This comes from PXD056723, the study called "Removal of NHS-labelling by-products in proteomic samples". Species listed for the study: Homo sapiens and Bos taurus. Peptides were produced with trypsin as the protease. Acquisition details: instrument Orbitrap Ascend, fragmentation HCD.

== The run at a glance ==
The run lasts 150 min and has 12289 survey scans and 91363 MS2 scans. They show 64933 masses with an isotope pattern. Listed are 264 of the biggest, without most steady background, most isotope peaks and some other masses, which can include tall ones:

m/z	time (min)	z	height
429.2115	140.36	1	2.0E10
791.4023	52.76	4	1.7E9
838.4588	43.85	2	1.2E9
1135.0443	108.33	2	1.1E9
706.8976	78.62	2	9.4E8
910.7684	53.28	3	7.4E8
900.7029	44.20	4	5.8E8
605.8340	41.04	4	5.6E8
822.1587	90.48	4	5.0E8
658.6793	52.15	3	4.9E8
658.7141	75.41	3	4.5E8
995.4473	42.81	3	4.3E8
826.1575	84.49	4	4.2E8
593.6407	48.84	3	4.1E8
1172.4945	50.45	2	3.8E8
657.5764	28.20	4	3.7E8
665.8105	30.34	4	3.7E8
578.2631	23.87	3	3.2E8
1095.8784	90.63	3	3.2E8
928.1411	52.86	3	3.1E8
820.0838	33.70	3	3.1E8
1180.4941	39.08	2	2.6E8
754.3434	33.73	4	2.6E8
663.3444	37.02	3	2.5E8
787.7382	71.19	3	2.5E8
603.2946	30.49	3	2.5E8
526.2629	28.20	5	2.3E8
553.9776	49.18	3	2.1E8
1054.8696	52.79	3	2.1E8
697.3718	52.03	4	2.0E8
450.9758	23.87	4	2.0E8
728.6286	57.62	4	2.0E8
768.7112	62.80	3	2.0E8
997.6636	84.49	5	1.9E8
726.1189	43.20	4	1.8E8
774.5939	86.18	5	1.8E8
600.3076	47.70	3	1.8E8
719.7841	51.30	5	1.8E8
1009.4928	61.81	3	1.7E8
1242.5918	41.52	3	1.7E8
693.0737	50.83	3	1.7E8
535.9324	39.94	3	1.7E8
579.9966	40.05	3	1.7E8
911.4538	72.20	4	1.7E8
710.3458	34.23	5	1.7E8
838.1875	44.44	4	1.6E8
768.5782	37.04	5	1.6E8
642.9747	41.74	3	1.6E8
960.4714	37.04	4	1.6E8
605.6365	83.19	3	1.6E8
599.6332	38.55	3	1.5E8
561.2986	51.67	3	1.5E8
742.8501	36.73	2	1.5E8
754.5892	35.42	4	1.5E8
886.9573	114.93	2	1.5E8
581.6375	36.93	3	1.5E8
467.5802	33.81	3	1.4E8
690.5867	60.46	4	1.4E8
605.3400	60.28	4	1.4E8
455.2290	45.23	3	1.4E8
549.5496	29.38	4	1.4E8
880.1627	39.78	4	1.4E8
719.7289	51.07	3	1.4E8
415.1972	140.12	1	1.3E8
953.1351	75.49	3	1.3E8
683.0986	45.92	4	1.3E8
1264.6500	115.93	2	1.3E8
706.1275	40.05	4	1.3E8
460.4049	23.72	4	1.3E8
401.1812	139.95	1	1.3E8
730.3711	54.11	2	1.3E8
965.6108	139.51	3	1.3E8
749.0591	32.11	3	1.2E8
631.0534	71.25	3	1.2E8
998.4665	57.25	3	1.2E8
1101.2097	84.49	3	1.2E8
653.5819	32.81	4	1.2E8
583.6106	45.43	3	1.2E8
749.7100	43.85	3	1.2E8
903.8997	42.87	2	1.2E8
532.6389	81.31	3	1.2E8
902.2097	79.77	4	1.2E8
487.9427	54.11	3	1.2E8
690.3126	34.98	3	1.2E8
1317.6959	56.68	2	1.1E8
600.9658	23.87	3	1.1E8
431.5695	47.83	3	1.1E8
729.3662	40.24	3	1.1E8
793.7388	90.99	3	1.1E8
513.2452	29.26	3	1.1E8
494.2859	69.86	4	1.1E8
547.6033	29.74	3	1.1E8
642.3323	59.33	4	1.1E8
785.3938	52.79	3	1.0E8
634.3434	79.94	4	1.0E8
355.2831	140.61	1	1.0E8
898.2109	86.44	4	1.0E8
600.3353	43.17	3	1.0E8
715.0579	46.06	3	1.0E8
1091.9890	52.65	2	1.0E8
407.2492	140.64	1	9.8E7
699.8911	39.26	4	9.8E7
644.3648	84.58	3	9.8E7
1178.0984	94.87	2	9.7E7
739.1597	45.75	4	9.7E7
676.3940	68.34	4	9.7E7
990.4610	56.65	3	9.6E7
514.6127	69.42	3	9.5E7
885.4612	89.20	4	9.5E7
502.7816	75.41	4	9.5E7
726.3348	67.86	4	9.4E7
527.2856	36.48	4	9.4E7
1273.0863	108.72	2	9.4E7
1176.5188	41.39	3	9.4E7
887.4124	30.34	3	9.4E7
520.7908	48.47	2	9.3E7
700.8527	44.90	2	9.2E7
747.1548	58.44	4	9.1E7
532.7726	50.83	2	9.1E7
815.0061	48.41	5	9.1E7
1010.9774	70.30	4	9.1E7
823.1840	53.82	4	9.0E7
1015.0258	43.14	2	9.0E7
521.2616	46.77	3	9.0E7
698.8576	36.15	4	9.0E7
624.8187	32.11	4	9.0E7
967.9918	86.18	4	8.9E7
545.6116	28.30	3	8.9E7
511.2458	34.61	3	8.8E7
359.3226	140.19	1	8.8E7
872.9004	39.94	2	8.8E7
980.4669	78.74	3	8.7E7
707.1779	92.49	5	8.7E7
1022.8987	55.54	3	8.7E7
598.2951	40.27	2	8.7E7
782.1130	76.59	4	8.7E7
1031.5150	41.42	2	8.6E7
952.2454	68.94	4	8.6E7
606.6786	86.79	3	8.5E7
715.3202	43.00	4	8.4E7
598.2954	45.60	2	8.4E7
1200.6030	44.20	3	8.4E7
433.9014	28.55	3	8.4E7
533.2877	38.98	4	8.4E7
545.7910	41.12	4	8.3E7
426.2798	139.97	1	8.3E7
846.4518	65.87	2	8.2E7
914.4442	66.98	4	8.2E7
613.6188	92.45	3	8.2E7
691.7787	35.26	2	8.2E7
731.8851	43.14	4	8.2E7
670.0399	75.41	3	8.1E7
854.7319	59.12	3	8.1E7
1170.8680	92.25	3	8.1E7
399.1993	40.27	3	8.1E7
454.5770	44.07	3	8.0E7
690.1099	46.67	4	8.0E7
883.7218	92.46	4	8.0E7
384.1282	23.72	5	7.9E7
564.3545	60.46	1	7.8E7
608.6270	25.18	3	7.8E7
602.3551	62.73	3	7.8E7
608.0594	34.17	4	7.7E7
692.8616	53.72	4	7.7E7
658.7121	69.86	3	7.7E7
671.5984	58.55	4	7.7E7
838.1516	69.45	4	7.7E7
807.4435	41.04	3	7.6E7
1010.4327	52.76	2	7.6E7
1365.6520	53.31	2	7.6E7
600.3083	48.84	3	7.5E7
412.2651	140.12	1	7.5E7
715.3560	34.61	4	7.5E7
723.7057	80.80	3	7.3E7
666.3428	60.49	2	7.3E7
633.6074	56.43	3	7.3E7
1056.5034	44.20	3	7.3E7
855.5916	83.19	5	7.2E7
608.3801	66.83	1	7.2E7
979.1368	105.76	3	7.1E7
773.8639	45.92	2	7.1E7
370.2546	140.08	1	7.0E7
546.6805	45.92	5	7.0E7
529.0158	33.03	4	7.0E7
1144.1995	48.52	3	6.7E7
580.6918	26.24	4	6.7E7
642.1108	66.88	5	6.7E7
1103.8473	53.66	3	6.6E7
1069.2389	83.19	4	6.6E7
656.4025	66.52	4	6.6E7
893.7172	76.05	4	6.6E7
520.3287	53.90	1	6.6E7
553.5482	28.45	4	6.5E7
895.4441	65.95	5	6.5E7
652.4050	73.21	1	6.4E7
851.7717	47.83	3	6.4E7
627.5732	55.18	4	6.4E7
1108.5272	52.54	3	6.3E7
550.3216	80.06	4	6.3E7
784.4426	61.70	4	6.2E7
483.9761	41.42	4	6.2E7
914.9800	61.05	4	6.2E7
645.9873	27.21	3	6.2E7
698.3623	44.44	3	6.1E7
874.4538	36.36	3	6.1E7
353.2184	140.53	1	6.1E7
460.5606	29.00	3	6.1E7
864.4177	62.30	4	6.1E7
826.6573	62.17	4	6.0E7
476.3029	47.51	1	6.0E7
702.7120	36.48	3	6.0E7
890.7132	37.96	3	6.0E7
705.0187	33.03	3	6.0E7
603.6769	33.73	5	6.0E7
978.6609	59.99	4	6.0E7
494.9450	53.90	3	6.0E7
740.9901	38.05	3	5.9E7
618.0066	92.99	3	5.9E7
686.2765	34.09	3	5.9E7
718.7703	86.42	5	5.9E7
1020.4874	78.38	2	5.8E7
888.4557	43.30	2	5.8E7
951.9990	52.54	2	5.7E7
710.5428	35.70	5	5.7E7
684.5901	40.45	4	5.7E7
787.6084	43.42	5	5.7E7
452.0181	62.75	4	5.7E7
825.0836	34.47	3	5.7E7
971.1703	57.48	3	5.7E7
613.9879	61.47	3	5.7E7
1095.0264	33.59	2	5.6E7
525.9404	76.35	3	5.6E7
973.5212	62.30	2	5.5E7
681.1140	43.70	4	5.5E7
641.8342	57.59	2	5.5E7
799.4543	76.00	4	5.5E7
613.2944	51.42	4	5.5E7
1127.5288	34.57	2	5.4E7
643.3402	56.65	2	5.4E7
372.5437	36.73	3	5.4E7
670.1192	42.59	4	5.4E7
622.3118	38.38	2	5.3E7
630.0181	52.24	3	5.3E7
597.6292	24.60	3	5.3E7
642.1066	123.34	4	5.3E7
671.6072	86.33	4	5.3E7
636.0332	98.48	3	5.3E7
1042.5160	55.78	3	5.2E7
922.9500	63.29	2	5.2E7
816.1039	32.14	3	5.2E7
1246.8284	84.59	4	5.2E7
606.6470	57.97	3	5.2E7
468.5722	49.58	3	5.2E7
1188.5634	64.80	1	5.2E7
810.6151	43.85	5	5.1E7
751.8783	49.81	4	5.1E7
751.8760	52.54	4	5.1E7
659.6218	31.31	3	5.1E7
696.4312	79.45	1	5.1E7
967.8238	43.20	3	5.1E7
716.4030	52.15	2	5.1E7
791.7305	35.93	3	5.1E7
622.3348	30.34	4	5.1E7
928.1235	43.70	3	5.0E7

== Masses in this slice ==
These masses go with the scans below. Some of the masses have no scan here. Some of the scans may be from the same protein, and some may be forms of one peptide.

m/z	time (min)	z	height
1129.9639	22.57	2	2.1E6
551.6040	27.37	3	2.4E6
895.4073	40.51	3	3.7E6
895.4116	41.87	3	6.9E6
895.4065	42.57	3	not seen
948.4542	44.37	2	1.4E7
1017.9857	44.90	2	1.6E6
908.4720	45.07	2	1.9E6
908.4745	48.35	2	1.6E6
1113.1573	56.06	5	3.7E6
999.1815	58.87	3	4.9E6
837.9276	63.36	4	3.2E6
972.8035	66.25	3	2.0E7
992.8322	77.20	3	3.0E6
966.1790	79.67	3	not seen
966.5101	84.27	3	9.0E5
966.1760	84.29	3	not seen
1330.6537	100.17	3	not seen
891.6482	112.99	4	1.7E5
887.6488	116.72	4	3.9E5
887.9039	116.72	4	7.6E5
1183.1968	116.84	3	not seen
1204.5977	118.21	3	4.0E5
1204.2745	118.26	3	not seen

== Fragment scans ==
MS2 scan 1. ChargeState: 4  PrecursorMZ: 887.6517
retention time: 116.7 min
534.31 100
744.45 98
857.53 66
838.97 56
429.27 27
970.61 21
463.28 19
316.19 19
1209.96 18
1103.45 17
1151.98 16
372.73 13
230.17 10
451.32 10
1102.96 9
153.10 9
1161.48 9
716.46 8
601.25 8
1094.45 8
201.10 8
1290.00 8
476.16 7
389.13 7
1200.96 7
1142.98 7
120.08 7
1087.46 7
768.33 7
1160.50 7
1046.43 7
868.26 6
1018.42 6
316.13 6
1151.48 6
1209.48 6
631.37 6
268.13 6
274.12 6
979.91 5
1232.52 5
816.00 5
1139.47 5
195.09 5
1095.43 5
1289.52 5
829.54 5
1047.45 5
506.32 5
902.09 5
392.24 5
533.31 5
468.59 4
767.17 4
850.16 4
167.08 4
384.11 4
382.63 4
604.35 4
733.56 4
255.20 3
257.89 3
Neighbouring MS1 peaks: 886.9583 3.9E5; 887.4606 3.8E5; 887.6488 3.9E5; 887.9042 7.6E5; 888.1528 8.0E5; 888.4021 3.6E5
What each peak is:
- immonium F, 120.08
- internal GH, 195.09
- internal IC[Carbamidomethyl], 274.12
- internal PMS, 316.13
- y3, 384.11
- internal C[Carbamidomethyl]PM, 389.13
- b1, 392.24
- b2, 463.28
- internal C[Carbamidomethyl]PMS, 476.16
- a3, 506.32
- b3, 534.31
- internal PMSGID, 601.25
- b4, 631.37
- a5, 716.46
- b5, 744.45
- b6, 857.53
- b7, 970.61
- y21-H3PO4(2+), 1046.43
- y21(2+), 1095.43
- y23-NH3(2+), 1200.96
- y23(2+), 1209.48
Proposed peptides:
1. [TMTpro]-SAAPLIIC[Carbamidomethyl]PMSGIDGFSGHVGNHGHSMETS[Phospho]P: low
2. [TMTpro]-SAAPLIIC[Carbamidomethyl]PMSGIDGFSGHVGNHGHS[Phospho]METSP: very low
3. [TMTpro]-SAAPLIIC[Carbamidomethyl]PMSGIDGFSGHVGNHGHSMET[Phospho]SP: very low
4. [TMTpro]-SAAPLIIC[Carbamidomethyl]PMSGIDGFS[Phospho]GHVGNHGHSMETSP: very low
Positional isomers that this scan does not fully resolve.
Source protein: Zinc finger protein RFP (TRIM27, P14373)

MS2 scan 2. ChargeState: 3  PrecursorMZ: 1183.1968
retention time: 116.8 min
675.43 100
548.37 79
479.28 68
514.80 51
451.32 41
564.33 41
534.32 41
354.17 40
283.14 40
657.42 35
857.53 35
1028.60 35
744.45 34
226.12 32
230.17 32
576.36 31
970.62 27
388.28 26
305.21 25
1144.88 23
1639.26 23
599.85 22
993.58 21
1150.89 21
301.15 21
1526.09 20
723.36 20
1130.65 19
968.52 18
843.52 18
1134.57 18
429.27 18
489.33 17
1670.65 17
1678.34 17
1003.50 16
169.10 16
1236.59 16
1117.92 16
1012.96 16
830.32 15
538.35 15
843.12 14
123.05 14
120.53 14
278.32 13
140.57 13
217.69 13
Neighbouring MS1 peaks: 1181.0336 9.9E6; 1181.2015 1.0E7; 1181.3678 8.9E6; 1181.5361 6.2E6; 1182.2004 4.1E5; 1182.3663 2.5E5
What each peak is:
- tag ion, 305.21
- b3, 534.32
- b5, 744.45
- b6, 857.53
- b7, 970.62
- b8, 1130.65
Proposed peptides:
1. [TMTpro]-SAAPLIIC[Carbamidomethyl]PMSGIDGFSGHVGNHGHSMETS[Phospho]P: very low
2. [TMTpro]-SAAPLIIC[Carbamidomethyl]PMSGIDGFSGHVGNHGHS[Phospho]METSP: very low
3. [TMTpro]-SAAPLIIC[Carbamidomethyl]PMS[Phospho]GIDGFSGHVGNHGHSMETSP: very low
4. [TMTpro]-SAAPLIIC[Carbamidomethyl]PMSGIDGFS[Phospho]GHVGNHGHSMETSP: very low
Positional isomers that this scan does not fully resolve.
Source protein: Zinc finger protein RFP (TRIM27, P14373), if the peptide is right

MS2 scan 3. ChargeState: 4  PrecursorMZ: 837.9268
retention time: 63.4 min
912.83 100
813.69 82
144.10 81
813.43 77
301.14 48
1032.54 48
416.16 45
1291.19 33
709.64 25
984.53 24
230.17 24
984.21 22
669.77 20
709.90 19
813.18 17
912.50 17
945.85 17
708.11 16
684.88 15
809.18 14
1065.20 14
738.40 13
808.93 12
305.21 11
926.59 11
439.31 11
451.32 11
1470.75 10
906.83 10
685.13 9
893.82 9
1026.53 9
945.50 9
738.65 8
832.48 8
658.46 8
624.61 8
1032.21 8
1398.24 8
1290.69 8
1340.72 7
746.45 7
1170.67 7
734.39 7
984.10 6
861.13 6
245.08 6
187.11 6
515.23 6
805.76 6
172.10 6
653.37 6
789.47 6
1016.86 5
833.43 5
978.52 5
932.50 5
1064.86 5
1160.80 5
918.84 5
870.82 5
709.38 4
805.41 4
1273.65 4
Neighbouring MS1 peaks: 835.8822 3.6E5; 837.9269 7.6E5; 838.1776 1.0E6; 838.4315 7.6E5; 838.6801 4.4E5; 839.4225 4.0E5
What each peak is:
- y3(3+), 439.31
- y1, 451.32
- y3(2+), 658.46
- parent-H3PO4(4+), 813.43
- parent-H3PO4(4+)+i, 813.69
- parent-H2O(4+), 833.43
- y15(2+), 1340.72
Proposed peptides:
1. [Acetyl]-MGLDLPDGGHLT[Phospho]HGFM[Oxidation]TDK[TMTpro]K[TMTpro]K[TMTpro]: very low
2. [Acetyl]-M[Oxidation]GLDLPDGGHLT[Phospho]HGFMTDK[TMTpro]K[TMTpro]K[TMTpro]: very low
3. [Acetyl]-MGLDLPDGGHLTHGFM[Oxidation]T[Phospho]DK[TMTpro]K[TMTpro]K[TMTpro]: very low
Positional isomers that this scan does not fully resolve.
Source protein: Serine hydroxymethyltransferase, cytosolic (SHMT1, P34896), if the peptide is right

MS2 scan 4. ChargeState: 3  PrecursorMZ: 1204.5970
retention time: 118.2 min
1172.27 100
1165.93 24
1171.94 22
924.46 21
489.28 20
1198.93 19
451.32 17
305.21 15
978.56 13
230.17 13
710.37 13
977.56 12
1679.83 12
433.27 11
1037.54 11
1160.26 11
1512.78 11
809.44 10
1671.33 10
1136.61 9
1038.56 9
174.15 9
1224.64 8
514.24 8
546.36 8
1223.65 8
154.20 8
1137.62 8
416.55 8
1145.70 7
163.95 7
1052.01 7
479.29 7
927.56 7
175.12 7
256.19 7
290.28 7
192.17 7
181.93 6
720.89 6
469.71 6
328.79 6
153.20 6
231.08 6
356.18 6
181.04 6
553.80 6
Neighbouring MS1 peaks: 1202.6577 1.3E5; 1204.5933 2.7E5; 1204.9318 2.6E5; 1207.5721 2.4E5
What each peak is:
- tag ion, 305.21
- b1, 433.27
- y1, 451.32
- y6(2+), 489.28
- internal PSLES, 514.24
- y7(2+), 553.80
- b3, 710.37
- b4, 809.44
- b5, 924.46
- y6, 977.56
- y6+i, 978.56
- b6, 1037.54
- b7, 1136.61
- b8, 1223.65
Proposed peptides:
1. [TMTpro]-QNYVDLVSSLS[Phospho]PSLESSSQVEPGTDRK[TMTpro] with an M+1 precursor: very low
2. [TMTpro]-QNYVDLVSS[Phospho]LSPSLESSSQVEPGTDRK[TMTpro] with an M+1 precursor: very low
3. [TMTpro]-QNYVDLVSSLSPSLES[Phospho]SSQVEPGTDRK[TMTpro] with an M+1 precursor: very low
4. [TMTpro]-QNYVDLVSSLSPS[Phospho]LESSSQVEPGTDRK[TMTpro] with an M+1 precursor: very low
Positional isomers that this scan does not fully resolve.
Source protein: Enoyl-CoA delta isomerase 2 (ECI2, O75521), if the peptide is right

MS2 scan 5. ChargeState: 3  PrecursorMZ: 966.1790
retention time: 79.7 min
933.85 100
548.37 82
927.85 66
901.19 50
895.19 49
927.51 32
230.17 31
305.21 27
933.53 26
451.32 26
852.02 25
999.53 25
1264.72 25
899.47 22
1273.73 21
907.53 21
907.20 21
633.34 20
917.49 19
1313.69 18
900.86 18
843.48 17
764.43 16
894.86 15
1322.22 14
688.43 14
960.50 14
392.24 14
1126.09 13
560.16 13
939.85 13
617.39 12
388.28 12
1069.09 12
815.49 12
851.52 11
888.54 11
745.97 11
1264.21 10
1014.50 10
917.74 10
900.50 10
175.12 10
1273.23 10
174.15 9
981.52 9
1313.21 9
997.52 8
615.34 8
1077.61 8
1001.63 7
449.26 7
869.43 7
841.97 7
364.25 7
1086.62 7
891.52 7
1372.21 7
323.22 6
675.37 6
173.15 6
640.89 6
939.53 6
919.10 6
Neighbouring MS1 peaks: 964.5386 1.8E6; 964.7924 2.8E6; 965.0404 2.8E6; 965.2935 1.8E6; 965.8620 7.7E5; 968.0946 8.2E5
What each peak is:
- tag ion, 305.21
- a1, 364.25
- b1, 392.24
- b2, 449.26
- y1, 451.32
- y2, 548.37
- b4-H2O, 615.34
- y3-H3PO4, 617.39
- b4, 633.34
- y4-H3PO4, 688.43
- y9-H3PO4(2+), 745.97
- a6, 815.49
- b6, 843.48
- y11-H3PO4(2+), 851.52
- y6-H3PO4, 888.54
- b12(2+), 899.47
- parent-H3PO4(3+), 933.53
- parent-NH3(3+), 960.50
- b14-H2O(2+), 997.52
- b8-H3PO4, 999.53
- y7-H3PO4, 1001.63
- b17-H3PO4(2+), 1126.09
Proposed peptides:
1. [TMTpro]-SGPSPLSS[Phospho]PNGK[TMTpro]LTVAS[Phospho]PK[TMTpro]: fairly high
2. [TMTpro]-SGPSPLS[Phospho]SPNGK[TMTpro]LTVAS[Phospho]PK[TMTpro]: very low
Positional isomers that this scan does not fully resolve.
Source protein: Ankyrin repeat domain-containing protein 17 (ANKRD17, O75179)

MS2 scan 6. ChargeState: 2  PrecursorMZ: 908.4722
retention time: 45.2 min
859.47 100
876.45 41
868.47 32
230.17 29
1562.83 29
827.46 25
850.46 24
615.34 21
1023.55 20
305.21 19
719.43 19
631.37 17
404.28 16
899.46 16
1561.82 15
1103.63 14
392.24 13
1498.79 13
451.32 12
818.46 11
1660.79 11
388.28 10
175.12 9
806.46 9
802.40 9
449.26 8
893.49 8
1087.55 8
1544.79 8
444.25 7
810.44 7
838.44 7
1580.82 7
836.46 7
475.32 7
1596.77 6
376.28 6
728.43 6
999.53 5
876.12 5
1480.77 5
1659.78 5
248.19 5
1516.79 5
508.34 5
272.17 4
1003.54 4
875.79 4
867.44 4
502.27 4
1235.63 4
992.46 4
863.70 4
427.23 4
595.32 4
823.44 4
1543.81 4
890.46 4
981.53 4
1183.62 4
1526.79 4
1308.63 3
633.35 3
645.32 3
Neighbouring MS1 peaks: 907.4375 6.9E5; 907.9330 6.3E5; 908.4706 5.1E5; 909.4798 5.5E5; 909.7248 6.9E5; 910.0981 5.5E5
Relative to scan 5, this peptide measures about 1080.59 Da lighter. Shared peaks include scan 5's b1, b2 and y1.
What each peak is:
- tag ion, 305.21
- b1, 392.24
- b2, 449.26
- y1, 451.32
- y2, 508.34
- b4-H3PO4, 615.34
- y4, 719.43
- y5, 806.46
- y6, 893.49
- parent-H2O(2+), 899.46
- b7-H2O, 992.46
- b8-H3PO4, 999.53
- y8, 1103.63
Proposed peptides:
1. [TMTpro]-SGPS[Phospho]PLSSPNGK[TMTpro]: high
Source protein: Ankyrin repeat domain-containing protein 17 (ANKRD17, O75179)

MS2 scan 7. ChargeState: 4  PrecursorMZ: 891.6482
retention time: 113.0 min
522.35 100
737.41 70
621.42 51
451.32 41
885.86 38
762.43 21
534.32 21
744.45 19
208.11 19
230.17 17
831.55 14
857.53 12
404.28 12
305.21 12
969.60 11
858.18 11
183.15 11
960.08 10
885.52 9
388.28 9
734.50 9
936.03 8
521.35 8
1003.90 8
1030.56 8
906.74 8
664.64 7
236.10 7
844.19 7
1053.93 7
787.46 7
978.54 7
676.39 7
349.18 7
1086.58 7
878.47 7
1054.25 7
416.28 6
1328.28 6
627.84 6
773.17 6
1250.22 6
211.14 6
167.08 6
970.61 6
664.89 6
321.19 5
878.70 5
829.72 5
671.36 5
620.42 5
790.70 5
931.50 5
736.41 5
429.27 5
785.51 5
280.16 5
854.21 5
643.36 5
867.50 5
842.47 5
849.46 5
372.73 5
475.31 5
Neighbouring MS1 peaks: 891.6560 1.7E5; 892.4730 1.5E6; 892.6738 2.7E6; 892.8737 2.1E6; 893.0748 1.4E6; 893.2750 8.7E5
What each peak is:
- tag ion, 305.21
- b3, 534.32
- b5, 744.45
- b6, 857.53
- b7, 970.61
Proposed peptides:
1. [TMTpro]-SAAPLIIC[Carbamidomethyl]PM[Oxidation]SGIDGFSGHVGNHGHSMETS[Phospho]P: very low
2. [TMTpro]-SAAPLIIC[Carbamidomethyl]PM[Oxidation]SGIDGFSGHVGNHGHS[Phospho]METSP: very low
3. [TMTpro]-SAAPLIIC[Carbamidomethyl]PM[Oxidation]SGIDGFS[Phospho]GHVGNHGHSMETSP: very low
4. [TMTpro]-SAAPLIIC[Carbamidomethyl]PM[Oxidation]S[Phospho]GIDGFSGHVGNHGHSMETSP: very low
Positional isomers that this scan does not fully resolve.
Source protein: Zinc finger protein RFP (TRIM27, P14373), if the peptide is right

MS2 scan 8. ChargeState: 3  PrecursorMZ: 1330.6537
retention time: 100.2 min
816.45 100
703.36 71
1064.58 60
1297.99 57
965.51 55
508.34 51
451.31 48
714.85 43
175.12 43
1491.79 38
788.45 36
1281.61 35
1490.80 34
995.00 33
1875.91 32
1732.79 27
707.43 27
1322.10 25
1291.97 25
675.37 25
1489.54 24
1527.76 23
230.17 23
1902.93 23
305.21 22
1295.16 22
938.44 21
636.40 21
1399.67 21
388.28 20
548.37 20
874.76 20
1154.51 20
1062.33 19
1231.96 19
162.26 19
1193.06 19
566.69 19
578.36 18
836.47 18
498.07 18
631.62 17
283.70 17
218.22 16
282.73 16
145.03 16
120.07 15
What each peak is:
- tag ion, 305.21
- y1, 451.31
- y2, 508.34
- y3, 636.40
- a4, 675.37
- b4, 703.36
- y4, 707.43
- b11(2+), 714.85
- a5, 788.45
- b5, 816.45
- y5, 836.47
- b15(2+), 938.44
- y6, 965.51
- b16(2+), 995.00
- y7, 1064.58
- y11, 1490.80
- y11+i, 1491.79
- b12, 1527.76
- b29-NH3(2+), 1732.79
- b15, 1875.91
Proposed peptides:
1. [TMTpro]-SSSHLPANSQDVQGYITNQS[Phospho]PESIVEEAQGK[TMTpro] with an M+1 precursor: medium
Source protein: Ankyrin repeat domain-containing protein 17 (ANKRD17, O75179), if the peptide is right

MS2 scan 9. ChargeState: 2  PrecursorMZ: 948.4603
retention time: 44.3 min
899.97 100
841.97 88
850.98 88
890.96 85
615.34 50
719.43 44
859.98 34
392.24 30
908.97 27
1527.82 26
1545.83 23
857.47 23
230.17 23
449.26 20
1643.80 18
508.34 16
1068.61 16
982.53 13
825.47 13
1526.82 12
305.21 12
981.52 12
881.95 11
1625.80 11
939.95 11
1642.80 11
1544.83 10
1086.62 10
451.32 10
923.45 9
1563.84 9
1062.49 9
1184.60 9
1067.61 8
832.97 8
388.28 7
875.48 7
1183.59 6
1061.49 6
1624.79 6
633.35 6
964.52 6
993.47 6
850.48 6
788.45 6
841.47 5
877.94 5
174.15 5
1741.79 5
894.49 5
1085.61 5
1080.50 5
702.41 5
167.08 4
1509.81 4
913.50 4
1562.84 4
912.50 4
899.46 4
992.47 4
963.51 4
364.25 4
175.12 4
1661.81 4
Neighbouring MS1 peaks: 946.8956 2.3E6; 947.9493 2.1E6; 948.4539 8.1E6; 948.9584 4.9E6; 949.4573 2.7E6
Compared with scan 6, this peptide measures about 79.98 Da heavier. The peaks in common include scan 6's b1, b2, y1, y2 and y4. Moved by the same mass: that scan's y8 to 1183.59.
What each peak is:
- tag ion, 305.21
- a1, 364.25
- b1, 392.24
- b2, 449.26
- y1, 451.32
- y2, 508.34
- b4-H3PO4, 615.34
- y4-NH3, 702.41
- y4, 719.43
- y5-H3PO4, 788.45
- b6-H3PO4, 825.47
- y6-H3PO4, 875.48
- parent-H3PO4(2+), 899.46
- b7-H3PO4, 912.50
- b7-H3PO4+i, 913.50
- b6, 923.45
- b7-H2O, 992.47
- y8-H3PO4, 1085.61
- y8, 1183.59
- y8+i, 1184.60
Proposed peptides:
1. [TMTpro]-SGPS[Phospho]PLSS[Phospho]PNGK[TMTpro]: high
Source protein: Ankyrin repeat domain-containing protein 17 (ANKRD17, O75179)

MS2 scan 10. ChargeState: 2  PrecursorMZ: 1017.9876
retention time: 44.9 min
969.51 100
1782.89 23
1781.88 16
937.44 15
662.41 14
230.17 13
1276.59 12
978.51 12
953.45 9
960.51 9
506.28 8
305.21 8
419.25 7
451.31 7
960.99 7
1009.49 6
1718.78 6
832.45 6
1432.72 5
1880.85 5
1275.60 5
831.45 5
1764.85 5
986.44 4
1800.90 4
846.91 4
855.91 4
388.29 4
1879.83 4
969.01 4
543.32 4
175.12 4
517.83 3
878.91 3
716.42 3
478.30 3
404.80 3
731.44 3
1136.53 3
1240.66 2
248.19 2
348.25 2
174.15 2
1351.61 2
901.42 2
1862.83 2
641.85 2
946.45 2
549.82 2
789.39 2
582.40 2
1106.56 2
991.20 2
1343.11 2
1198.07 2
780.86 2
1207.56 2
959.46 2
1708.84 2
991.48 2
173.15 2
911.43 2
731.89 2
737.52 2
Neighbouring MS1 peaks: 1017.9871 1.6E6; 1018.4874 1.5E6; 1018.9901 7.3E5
What each peak is:
- tag ion, 305.21
- b1, 419.25
- y1, 451.31
- b2, 506.28
- y3, 662.41
- b4, 716.42
- y4-H3PO4, 731.44
- b5, 831.45
- parent-H3PO4(2+), 969.01
- b6, 991.48
- y8-H3PO4, 1106.56
- b10-H3PO4, 1275.60
Proposed peptides:
1. [TMTpro]-NSPLDC[Carbamidomethyl]GSAS[Phospho]PNK[TMTpro]: fairly high
2. [TMTpro]-NSPLDC[Carbamidomethyl]GS[Phospho]ASPNK[TMTpro]: very low
Positional isomers that this scan does not fully resolve.
Source protein: Ankyrin repeat domain-containing protein 17 (ANKRD17, O75179)

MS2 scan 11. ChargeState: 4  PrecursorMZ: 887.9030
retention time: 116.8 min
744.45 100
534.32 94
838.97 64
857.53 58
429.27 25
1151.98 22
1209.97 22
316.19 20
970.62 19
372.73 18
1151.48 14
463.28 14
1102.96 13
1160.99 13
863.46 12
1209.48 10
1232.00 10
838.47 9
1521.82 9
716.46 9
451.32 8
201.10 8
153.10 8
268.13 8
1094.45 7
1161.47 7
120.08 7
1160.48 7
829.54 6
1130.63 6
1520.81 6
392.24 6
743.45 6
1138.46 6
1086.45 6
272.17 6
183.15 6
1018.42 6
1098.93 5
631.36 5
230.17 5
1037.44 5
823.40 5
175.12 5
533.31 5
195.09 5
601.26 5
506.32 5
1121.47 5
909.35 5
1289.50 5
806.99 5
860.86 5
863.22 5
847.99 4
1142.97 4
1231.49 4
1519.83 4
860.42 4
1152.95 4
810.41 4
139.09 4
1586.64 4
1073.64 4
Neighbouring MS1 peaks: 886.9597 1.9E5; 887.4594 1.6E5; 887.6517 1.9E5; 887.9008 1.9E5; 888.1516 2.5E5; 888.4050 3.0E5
What each peak is:
- immonium F, 120.08
- internal GH, 195.09
- b1, 392.24
- b2, 463.28
- a3, 506.32
- b3, 534.32
- internal PMSGID, 601.26
- b4, 631.36
- a5, 716.46
- b5, 744.45
- a6, 829.54
- b6, 857.53
- y17(2+), 909.35
- b7, 970.62
- y23-H3PO4(2+), 1160.48
- y23-H3PO4(2+)+i, 1160.99
- y23(2+), 1209.48
- y23(2+)+i, 1209.97
- y24(2+), 1289.50
Proposed peptides:
1. [TMTpro]-SAAPLIIC[Carbamidomethyl]PMSGIDGFSGHVGNHGHSMETS[Phospho]P with an M+1 precursor: low
2. [TMTpro]-SAAPLIIC[Carbamidomethyl]PMSGIDGFSGHVGNHGHS[Phospho]METSP with an M+1 precursor: very low
3. [TMTpro]-SAAPLIIC[Carbamidomethyl]PMSGIDGFS[Phospho]GHVGNHGHSMETSP with an M+1 precursor: very low
4. [TMTpro]-SAAPLIIC[Carbamidomethyl]PMSGIDGFSGHVGNHGHSMET[Phospho]SP with an M+1 precursor: very low
Positional isomers that this scan does not fully resolve.
Source protein: Zinc finger protein RFP (TRIM27, P14373)

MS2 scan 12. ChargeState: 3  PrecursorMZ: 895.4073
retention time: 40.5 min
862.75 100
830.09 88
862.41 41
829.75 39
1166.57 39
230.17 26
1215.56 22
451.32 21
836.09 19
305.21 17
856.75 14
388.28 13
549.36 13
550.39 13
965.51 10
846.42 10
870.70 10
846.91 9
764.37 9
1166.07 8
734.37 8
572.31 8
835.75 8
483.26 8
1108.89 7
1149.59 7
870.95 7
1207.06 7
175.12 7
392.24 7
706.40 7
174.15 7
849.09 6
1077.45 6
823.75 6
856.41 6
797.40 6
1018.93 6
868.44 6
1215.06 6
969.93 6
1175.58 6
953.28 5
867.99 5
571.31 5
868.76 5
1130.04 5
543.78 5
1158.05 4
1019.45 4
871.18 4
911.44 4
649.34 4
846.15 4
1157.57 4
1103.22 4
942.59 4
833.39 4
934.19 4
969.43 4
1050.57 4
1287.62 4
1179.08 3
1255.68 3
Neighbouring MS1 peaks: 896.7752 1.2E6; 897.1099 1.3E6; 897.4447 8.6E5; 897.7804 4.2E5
What each peak is:
- y1, 175.12
- tag ion, 305.21
- y10(2+), 483.26
- b7-H3PO4(2+), 543.78
- b2, 571.31
- y6, 572.31
- b3, 734.37
- parent-H3PO4(3+), 862.75
- y10, 965.51
- y12, 1149.59
Proposed peptides:
1. [TMTpro]-EHYPVSS[Phospho]PSS[Phospho]PSPPAQPGGVSR: low
2. [TMTpro]-EHYPVS[Phospho]SPSS[Phospho]PSPPAQPGGVSR: very low
3. [TMTpro]-EHYPVSS[Phospho]PS[Phospho]SPSPPAQPGGVSR: very low
Positional isomers that this scan does not fully resolve.
Source protein: Ankyrin repeat domain-containing protein 17 (ANKRD17, O75179), if the peptide is right

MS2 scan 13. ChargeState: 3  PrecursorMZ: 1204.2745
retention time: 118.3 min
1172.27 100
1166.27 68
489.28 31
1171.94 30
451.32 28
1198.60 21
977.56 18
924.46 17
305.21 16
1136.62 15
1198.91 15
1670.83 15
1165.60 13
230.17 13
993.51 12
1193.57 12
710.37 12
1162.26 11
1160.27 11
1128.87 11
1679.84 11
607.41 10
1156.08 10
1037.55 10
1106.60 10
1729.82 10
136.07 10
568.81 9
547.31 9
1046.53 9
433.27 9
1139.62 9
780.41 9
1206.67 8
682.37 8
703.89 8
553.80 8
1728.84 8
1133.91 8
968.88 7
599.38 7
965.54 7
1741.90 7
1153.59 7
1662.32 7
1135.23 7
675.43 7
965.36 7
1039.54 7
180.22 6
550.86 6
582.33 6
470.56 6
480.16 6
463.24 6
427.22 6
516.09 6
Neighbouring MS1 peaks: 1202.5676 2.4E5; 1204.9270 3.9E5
What each peak is:
- immonium Y, 136.07
- tag ion, 305.21
- b1, 433.27
- y1, 451.32
- y6(2+), 489.28
- b2, 547.31
- y7(2+), 553.80
- y2, 607.41
- a3, 682.37
- b3, 710.37
- b5, 924.46
- y6, 977.56
- b6, 1037.55
- y7, 1106.60
- b7, 1136.62
- parent-NH3(3+), 1198.60
Proposed peptides:
1. [TMTpro]-QNYVDLVSSLS[Phospho]PSLESSSQVEPGTDRK[TMTpro]: very low
2. [TMTpro]-QNYVDLVSS[Phospho]LSPSLESSSQVEPGTDRK[TMTpro]: very low
3. [TMTpro]-QNYVDLVS[Phospho]SLSPSLESSSQVEPGTDRK[TMTpro]: very low
4. [TMTpro]-QNYVDLVSSLSPS[Phospho]LESSSQVEPGTDRK[TMTpro]: very low
Positional isomers that this scan does not fully resolve.
Source protein: Enoyl-CoA delta isomerase 2 (ECI2, O75521), if the peptide is right

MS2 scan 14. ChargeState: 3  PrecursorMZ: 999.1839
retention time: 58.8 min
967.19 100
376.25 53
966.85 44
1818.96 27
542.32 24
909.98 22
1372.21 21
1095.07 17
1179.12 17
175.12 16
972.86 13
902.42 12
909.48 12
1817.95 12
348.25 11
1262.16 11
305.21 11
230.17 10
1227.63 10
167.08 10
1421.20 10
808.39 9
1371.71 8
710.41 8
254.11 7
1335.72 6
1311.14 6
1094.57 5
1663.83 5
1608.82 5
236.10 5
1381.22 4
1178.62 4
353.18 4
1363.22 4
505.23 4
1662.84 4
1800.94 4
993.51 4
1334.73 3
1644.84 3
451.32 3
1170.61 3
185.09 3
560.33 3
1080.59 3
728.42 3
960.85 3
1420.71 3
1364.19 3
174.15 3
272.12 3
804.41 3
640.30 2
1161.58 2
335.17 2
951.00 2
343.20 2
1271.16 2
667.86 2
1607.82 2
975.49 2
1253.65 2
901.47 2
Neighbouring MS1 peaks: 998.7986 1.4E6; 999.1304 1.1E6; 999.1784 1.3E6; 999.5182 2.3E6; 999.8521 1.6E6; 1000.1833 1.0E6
What each peak is:
- y1, 175.12
- internal PSS-H2O, 254.11
- internal PSS, 272.12
- tag ion, 305.21
- a1, 348.25
- internal PAPS, 353.18
- b1, 376.25
- y4, 505.23
- b3-H3PO4, 542.32
- b3, 640.30
- y9(2+), 667.86
- b5-H3PO4, 710.41
- y12(2+), 804.41
- b5, 808.39
- y8, 902.42
- y14(2+), 909.48
- y14(2+)+i, 909.98
- parent-NH3(3+), 993.51
- b9-H3PO4, 1080.59
- y18(2+), 1094.57
- y20(2+), 1178.62
- y9, 1334.73
- y12, 1607.82
- y14-NH3, 1800.94
- y14, 1817.95
Proposed peptides:
1. [TMTpro]-APS[Phospho]PAPSSVPLGSEK[TMTpro]PSNVSQDR: fairly high
Source protein: Ankyrin repeat domain-containing protein 17 (ANKRD17, O75179)

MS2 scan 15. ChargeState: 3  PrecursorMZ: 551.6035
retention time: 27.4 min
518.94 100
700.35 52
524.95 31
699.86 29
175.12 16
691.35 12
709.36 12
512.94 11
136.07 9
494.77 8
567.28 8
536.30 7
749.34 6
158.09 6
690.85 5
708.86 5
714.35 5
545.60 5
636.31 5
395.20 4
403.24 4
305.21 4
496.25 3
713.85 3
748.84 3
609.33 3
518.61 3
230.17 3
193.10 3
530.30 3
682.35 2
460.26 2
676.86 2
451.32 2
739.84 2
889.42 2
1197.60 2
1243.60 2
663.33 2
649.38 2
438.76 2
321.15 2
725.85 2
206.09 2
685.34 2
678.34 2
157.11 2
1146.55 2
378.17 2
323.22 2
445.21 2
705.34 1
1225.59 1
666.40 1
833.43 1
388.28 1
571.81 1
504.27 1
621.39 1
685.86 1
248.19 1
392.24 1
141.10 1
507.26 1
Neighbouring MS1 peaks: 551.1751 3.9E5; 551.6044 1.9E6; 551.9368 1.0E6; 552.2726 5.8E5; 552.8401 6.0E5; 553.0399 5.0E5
What each peak is:
- immonium Y, 136.07
- y1-H2O, 157.11
- y1-NH3, 158.09
- y1, 175.12
- tag ion, 305.21
- y2-NH3, 321.15
- y3-NH3, 378.17
- b1, 392.24
- y3, 395.20
- b5(2+), 403.24
- b6(2+), 460.26
- b7-H3PO4(2+), 494.77
- y4, 496.25
- parent-H3PO4(3+), 518.94
- b8-H3PO4(2+), 530.30
- b3, 536.30
- parent-H2O(3+), 545.60
- y5, 567.28
- b10-H3PO4(2+), 609.33
- a4, 621.39
- y6-H3PO4, 636.31
- b4, 649.38
- b11-H3PO4(2+), 690.85
- b11(2+), 739.84
Proposed peptides:
1. [TMTpro]-SSGLRNS[Phospho]ATGYR: high
Source protein: Leucyl-cystinyl aminopeptidase (LNPEP, Q9UIQ6)

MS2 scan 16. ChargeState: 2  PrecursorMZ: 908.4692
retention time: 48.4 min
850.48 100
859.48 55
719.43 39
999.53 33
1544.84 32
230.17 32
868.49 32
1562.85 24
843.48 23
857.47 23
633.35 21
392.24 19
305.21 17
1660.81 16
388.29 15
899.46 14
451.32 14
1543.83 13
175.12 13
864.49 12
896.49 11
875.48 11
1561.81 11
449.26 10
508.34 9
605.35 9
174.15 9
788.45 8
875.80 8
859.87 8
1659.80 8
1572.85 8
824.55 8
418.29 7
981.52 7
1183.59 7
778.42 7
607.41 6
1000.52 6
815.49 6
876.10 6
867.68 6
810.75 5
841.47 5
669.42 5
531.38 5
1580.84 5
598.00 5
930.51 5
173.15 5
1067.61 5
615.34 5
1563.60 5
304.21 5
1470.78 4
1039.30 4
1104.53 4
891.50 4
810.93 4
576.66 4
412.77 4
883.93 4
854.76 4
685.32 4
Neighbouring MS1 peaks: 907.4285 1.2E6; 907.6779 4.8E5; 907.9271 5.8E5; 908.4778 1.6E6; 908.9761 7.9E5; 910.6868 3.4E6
The same precursor as scan 6, but 3 min later. A modification may sit on another residue here, which would move the fragments between the two sites. Recurring here: that scan's b1, b2, y1, y2 and y4.
What each peak is:
- tag ion, 305.21
- b1, 392.24
- b2, 449.26
- y1, 451.32
- y2, 508.34
- y3-NH3, 605.35
- b4-H2O, 615.34
- b4, 633.35
- y4, 719.43
- y5-H3PO4, 788.45
- a6, 815.49
- b6, 843.48
- parent-H3PO4(2+), 859.48
- y6-H3PO4, 875.48
- parent-H2O(2+), 899.46
- b7, 930.51
- b8-H3PO4, 999.53
- y8, 1183.59
Proposed peptides:
1. [TMTpro]-SGPSPLSS[Phospho]PNGK[TMTpro]: high
Source protein: Ankyrin repeat domain-containing protein 17 (ANKRD17, O75179)

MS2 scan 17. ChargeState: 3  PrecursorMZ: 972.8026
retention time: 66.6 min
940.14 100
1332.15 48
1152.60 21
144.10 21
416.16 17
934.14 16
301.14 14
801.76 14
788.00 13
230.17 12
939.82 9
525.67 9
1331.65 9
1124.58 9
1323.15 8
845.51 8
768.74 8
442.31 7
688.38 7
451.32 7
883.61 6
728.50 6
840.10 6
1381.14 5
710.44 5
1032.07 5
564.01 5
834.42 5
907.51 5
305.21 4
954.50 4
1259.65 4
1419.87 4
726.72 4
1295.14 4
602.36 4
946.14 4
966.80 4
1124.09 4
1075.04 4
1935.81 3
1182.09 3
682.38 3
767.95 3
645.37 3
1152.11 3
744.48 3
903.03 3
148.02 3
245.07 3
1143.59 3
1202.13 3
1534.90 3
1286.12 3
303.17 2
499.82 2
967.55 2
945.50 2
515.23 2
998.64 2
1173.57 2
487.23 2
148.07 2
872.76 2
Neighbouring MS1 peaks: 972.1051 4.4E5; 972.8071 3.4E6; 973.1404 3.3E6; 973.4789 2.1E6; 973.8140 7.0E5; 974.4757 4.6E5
What each peak is:
- tag ion, 305.21
- y2(2+), 442.31
- y1, 451.32
- y3(2+), 499.82
- y8(2+), 834.42
- y2, 883.61
- parent-H3PO4(3+), 940.14
- parent-H2O(3+), 966.80
- y3, 998.64
- y15-H3PO4(2+), 1124.09
- y15-H3PO4(2+)+i, 1124.58
- b18-H3PO4, 1935.81
Proposed peptides:
1. [Acetyl]-MGLDLPDGGHLTHGFM[Oxidation]T[Phospho]DK[TMTpro]K[TMTpro]: fairly high
2. [Acetyl]-MGLDLPDGGHLT[Phospho]HGFM[Oxidation]TDK[TMTpro]K[TMTpro]: very low
Positional isomers that this scan does not fully resolve.
Source protein: Serine hydroxymethyltransferase, cytosolic (SHMT1, P34896)

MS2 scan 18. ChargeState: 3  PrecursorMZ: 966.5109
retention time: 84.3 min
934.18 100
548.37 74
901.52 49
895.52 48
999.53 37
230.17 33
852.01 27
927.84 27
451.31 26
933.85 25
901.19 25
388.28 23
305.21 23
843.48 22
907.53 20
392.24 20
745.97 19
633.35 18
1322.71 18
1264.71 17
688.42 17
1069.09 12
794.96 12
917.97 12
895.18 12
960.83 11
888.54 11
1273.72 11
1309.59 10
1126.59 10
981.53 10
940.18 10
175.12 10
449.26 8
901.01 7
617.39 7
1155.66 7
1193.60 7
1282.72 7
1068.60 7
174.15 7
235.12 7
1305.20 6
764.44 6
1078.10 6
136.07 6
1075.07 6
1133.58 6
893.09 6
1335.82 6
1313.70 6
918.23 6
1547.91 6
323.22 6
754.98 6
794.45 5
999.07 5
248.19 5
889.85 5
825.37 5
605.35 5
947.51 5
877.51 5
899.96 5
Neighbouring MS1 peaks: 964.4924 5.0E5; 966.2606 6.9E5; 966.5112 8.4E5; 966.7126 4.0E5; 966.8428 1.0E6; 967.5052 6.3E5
What each peak is:
- tag ion, 305.21
- b1, 392.24
- b2, 449.26
- y1, 451.31
- y2, 548.37
- a4, 605.35
- y3-H3PO4, 617.39
- b4, 633.35
- y4-H3PO4, 688.42
- y9-H3PO4(2+), 745.97
- y9(2+), 794.96
- b6, 843.48
- y6-H3PO4, 888.54
- b8-H3PO4, 999.53
Proposed peptides:
1. [TMTpro]-SGPSPLSS[Phospho]PNGK[TMTpro]LTVAS[Phospho]PK[TMTpro] with an M+1 precursor: low
2. [TMTpro]-SGPSPLS[Phospho]SPN[Deamidated]GK[TMTpro]LT[Phospho]VASPK[TMTpro]: very low
3. [TMTpro]-SGPSPLS[Phospho]SPNGK[TMTpro]LTVAS[Phospho]PK[TMTpro] with an M+1 precursor: very low
Source protein: Ankyrin repeat domain-containing protein 17 (ANKRD17, O75179)

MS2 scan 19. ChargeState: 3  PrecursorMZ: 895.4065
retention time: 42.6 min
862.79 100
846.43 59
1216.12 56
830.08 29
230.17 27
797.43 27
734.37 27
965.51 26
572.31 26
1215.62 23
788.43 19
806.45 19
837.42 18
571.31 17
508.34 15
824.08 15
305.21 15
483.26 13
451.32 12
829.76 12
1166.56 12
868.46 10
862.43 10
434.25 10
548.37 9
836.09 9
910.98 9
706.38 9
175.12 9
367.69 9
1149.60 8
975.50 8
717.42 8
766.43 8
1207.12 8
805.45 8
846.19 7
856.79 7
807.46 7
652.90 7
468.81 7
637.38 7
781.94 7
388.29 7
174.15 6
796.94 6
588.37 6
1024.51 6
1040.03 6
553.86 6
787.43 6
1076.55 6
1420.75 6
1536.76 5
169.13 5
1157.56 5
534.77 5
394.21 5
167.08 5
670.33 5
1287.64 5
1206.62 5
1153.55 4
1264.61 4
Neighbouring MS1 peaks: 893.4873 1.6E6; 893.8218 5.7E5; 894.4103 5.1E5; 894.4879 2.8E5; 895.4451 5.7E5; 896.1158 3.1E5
What each peak is:
- y1, 175.12
- tag ion, 305.21
- b3(2+), 367.69
- b1, 434.25
- y10(2+), 483.26
- b2, 571.31
- y6, 572.31
- a3, 706.38
- b3, 734.37
- y9, 868.46
- y10, 965.51
- y12, 1149.60
Proposed peptides:
1. [TMTpro]-EHYPVSS[Phospho]PSS[Phospho]PSPPAQPGGVSR: very low
2. [TMTpro]-EHYPVS[Phospho]S[Phospho]PSSPSPPAQPGGVSR: very low
3. [TMTpro]-EHYPVS[Phospho]SPSS[Phospho]PSPPAQPGGVSR: very low
4. [TMTpro]-EHYPVSS[Phospho]PS[Phospho]SPSPPAQPGGVSR: very low
Positional isomers that this scan does not fully resolve.
Source protein: Ankyrin repeat domain-containing protein 17 (ANKRD17, O75179), if the peptide is right

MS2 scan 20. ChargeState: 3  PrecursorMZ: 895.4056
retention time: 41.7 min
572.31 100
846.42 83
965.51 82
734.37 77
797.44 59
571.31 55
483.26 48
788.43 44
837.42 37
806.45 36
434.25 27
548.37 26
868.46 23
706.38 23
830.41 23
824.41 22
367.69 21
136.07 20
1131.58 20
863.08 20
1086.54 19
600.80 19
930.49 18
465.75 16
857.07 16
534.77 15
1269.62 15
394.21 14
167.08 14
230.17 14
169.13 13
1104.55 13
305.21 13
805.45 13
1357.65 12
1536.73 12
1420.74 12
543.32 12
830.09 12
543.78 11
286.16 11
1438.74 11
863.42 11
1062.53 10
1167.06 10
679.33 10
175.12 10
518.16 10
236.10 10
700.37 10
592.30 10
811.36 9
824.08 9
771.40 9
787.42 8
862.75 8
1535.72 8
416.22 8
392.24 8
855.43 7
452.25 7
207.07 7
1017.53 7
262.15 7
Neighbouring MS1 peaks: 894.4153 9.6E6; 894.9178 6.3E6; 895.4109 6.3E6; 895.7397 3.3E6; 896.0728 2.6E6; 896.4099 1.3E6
What each peak is:
- immonium Y, 136.07
- y1, 175.12
- y2, 262.15
- b2(2+), 286.16
- tag ion, 305.21
- b3(2+), 367.69
- internal PPAQ, 394.21
- b4(2+), 416.22
- b1, 434.25
- b5(2+), 465.75
- y10(2+), 483.26
- a2, 543.32
- b7-H3PO4(2+), 543.78
- b2, 571.31
- y6, 572.31
- b10-H3PO4(2+), 679.33
- y7, 700.37
- a3, 706.38
- b3, 734.37
- y8, 771.40
- b12-H3PO4(2+), 811.36
- parent-H3PO4(3+), 862.75
- parent-H3PO4(3+)+i, 863.08
- y9, 868.46
- b5, 930.49
- y10, 965.51
- b6, 1017.53
- b7-H3PO4, 1086.54
- y12-H3PO4, 1131.58
- b10-H3PO4, 1357.65
Proposed peptides:
1. [TMTpro]-EHYPVSS[Phospho]PSSPS[Phospho]PPAQPGGVSR: low
2. [TMTpro]-EHYPVSSPSS[Phospho]PS[Phospho]PPAQPGGVSR: very low
3. [TMTpro]-EHYPVSSPS[Phospho]SPS[Phospho]PPAQPGGVSR: very low
Positional isomers that this scan does not fully resolve.
Source protein: Ankyrin repeat domain-containing protein 17 (ANKRD17, O75179)

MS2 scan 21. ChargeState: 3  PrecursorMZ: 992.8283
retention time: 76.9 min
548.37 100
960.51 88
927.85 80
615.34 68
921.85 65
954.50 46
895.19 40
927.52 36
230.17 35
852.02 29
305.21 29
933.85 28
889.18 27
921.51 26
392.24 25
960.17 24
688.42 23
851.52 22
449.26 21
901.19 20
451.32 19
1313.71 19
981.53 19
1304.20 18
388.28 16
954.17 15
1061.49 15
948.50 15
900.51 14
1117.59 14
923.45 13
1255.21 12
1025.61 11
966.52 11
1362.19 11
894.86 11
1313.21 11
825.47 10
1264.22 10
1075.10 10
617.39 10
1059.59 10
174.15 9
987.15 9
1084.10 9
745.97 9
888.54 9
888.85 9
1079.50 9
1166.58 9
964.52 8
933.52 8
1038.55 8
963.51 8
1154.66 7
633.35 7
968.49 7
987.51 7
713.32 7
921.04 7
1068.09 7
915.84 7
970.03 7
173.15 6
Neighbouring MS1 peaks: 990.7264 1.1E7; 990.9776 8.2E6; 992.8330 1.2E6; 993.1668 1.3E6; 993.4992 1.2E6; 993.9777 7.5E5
Relative to scan 5, the neutral mass is about 79.95 Da heavier. The peaks in common include scan 5's b1, b2, y1 and y2. Moved by the same mass: that scan's b6 to 923.45.
What each peak is:
- tag ion, 305.21
- b1, 392.24
- b2, 449.26
- y1, 451.32
- y2, 548.37
- b4-H3PO4, 615.34
- y3-H3PO4, 617.39
- y4-H3PO4, 688.42
- b4, 713.32
- y9-H3PO4(2+), 745.97
- b6-H3PO4, 825.47
- y11-H3PO4(2+), 851.52
- y11-H3PO4(2+)+i, 852.02
- y6-H3PO4, 888.54
- y11(2+), 900.51
- b6, 923.45
- parent-H3PO4(3+), 960.17
- parent-NH3(3+), 987.15
- b8-H3PO4, 1079.50
Proposed peptides:
1. [TMTpro]-SGPS[Phospho]PLSS[Phospho]PNGK[TMTpro]LTVAS[Phospho]PK[TMTpro]: fairly high
2. [TMTpro]-SGPS[Phospho]PLS[Phospho]SPNGK[TMTpro]LTVAS[Phospho]PK[TMTpro]: very low
Positional isomers that this scan does not fully resolve.
Source protein: Ankyrin repeat domain-containing protein 17 (ANKRD17, O75179)

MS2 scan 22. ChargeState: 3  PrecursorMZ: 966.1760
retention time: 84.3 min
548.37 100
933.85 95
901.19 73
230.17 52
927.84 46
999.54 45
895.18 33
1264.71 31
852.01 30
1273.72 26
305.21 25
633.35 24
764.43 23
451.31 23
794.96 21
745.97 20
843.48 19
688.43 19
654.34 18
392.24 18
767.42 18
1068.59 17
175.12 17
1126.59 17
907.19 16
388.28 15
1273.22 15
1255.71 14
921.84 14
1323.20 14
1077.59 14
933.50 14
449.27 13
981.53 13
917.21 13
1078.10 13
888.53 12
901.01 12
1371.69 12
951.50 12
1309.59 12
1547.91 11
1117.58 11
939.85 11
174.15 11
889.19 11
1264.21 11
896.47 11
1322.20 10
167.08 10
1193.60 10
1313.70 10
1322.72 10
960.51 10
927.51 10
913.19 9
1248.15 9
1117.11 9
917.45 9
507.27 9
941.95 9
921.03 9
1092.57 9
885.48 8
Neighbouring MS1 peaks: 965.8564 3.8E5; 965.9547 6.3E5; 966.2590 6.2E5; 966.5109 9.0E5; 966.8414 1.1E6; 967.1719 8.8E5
The same precursor as scan 5, but 5 min later. Shared peaks include that scan's b1, b2, b4, b6, y1 and y2.
What each peak is:
- tag ion, 305.21
- b1, 392.24
- b2, 449.27
- y1, 451.31
- y2, 548.37
- b4, 633.35
- y4-H3PO4, 688.43
- y9-H3PO4(2+), 745.97
- y9(2+), 794.96
- b6, 843.48
- y5, 885.48
- y6-H3PO4, 888.53
- parent-NH3(3+), 960.51
- b8-H3PO4, 999.54
Proposed peptides:
1. [TMTpro]-SGPSPLSS[Phospho]PNGK[TMTpro]LTVAS[Phospho]PK[TMTpro]: medium
2. [TMTpro]-SGPSPLS[Phospho]SPNGK[TMTpro]LTVAS[Phospho]PK[TMTpro]: very low
Positional isomers that this scan does not fully resolve.
Source protein: Ankyrin repeat domain-containing protein 17 (ANKRD17, O75179)

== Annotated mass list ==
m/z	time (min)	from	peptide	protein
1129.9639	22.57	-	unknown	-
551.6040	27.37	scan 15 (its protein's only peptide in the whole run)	[TMTpro]-SSGLRNS[Phospho]ATGYR	LNPEP (rests on one peptide)
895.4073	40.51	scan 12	[TMTpro]-EHYPVSS[Phospho]PSS[Phospho]PSPPAQPGGVSR (only a guess)	ANKRD17, if the peptide is right
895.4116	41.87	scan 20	[TMTpro]-EHYPVSS[Phospho]PSSPS[Phospho]PPAQPGGVSR (site uncertain)	ANKRD17
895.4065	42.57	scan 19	[TMTpro]-EHYPVSS[Phospho]PSS[Phospho]PSPPAQPGGVSR (only a guess)	ANKRD17, if the peptide is right
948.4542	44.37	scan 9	[TMTpro]-SGPS[Phospho]PLSS[Phospho]PNGK[TMTpro]	ANKRD17
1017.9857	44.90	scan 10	[TMTpro]-NSPLDC[Carbamidomethyl]GSAS[Phospho]PNK[TMTpro] (site uncertain)	ANKRD17
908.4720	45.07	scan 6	[TMTpro]-SGPS[Phospho]PLSSPNGK[TMTpro]	ANKRD17
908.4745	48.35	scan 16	[TMTpro]-SGPSPLSS[Phospho]PNGK[TMTpro]	ANKRD17
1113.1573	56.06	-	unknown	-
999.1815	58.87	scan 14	[TMTpro]-APS[Phospho]PAPSSVPLGSEK[TMTpro]PSNVSQDR	ANKRD17
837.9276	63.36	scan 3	[Acetyl]-MGLDLPDGGHLT[Phospho]HGFM[Oxidation]TDK[TMTpro]K[TMTpro]K[TMTpro] (only a guess)	SHMT1, if the peptide is right
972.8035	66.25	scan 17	[Acetyl]-MGLDLPDGGHLTHGFM[Oxidation]T[Phospho]DK[TMTpro]K[TMTpro] (site uncertain)	SHMT1
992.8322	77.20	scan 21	[TMTpro]-SGPS[Phospho]PLSS[Phospho]PNGK[TMTpro]LTVAS[Phospho]PK[TMTpro] (site uncertain)	ANKRD17
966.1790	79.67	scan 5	[TMTpro]-SGPSPLSS[Phospho]PNGK[TMTpro]LTVAS[Phospho]PK[TMTpro] (site uncertain)	ANKRD17
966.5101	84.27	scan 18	[TMTpro]-SGPSPLSS[Phospho]PNGK[TMTpro]LTVAS[Phospho]PK[TMTpro] with an M+1 precursor (modification uncertain)	ANKRD17
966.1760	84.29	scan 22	[TMTpro]-SGPSPLSS[Phospho]PNGK[TMTpro]LTVAS[Phospho]PK[TMTpro] (site uncertain)	ANKRD17
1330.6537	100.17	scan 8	[TMTpro]-SSSHLPANSQDVQGYITNQS[Phospho]PESIVEEAQGK[TMTpro] with an M+1 precursor (uncertain)	ANKRD17, if the peptide is right
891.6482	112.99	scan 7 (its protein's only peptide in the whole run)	[TMTpro]-SAAPLIIC[Carbamidomethyl]PM[Oxidation]SGIDGFSGHVGNHGHSMETS[Phospho]P (only a guess)	TRIM27, if the peptide is right (rests on one peptide)
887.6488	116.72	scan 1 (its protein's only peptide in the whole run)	[TMTpro]-SAAPLIIC[Carbamidomethyl]PMSGIDGFSGHVGNHGHSMETS[Phospho]P (site uncertain)	TRIM27 (rests on one peptide)
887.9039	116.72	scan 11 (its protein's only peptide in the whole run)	[TMTpro]-SAAPLIIC[Carbamidomethyl]PMSGIDGFSGHVGNHGHSMETS[Phospho]P with an M+1 precursor (site uncertain)	TRIM27 (rests on one peptide)
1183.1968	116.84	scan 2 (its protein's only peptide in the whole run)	[TMTpro]-SAAPLIIC[Carbamidomethyl]PMSGIDGFSGHVGNHGHSMETS[Phospho]P (only a guess)	TRIM27, if the peptide is right (rests on one peptide)
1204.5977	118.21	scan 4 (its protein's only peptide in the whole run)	[TMTpro]-QNYVDLVSSLS[Phospho]PSLESSSQVEPGTDRK[TMTpro] with an M+1 precursor (only a guess)	ECI2, if the peptide is right (rests on one peptide)
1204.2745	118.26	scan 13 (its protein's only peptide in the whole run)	[TMTpro]-QNYVDLVSSLS[Phospho]PSLESSSQVEPGTDRK[TMTpro] (only a guess)	ECI2, if the peptide is right (rests on one peptide)

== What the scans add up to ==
- Scans 5, 6, 9, 10, 14, 16, 18, 20, 21 and 22: 5 peptides of Ankyrin repeat domain-containing protein 17 (ANKRD17, O75179). These scans cover residues 1693-1711, 2036-2070 and 2399-2421 of its 2603 residues. Scans 8, 12 and 19 may belong here too.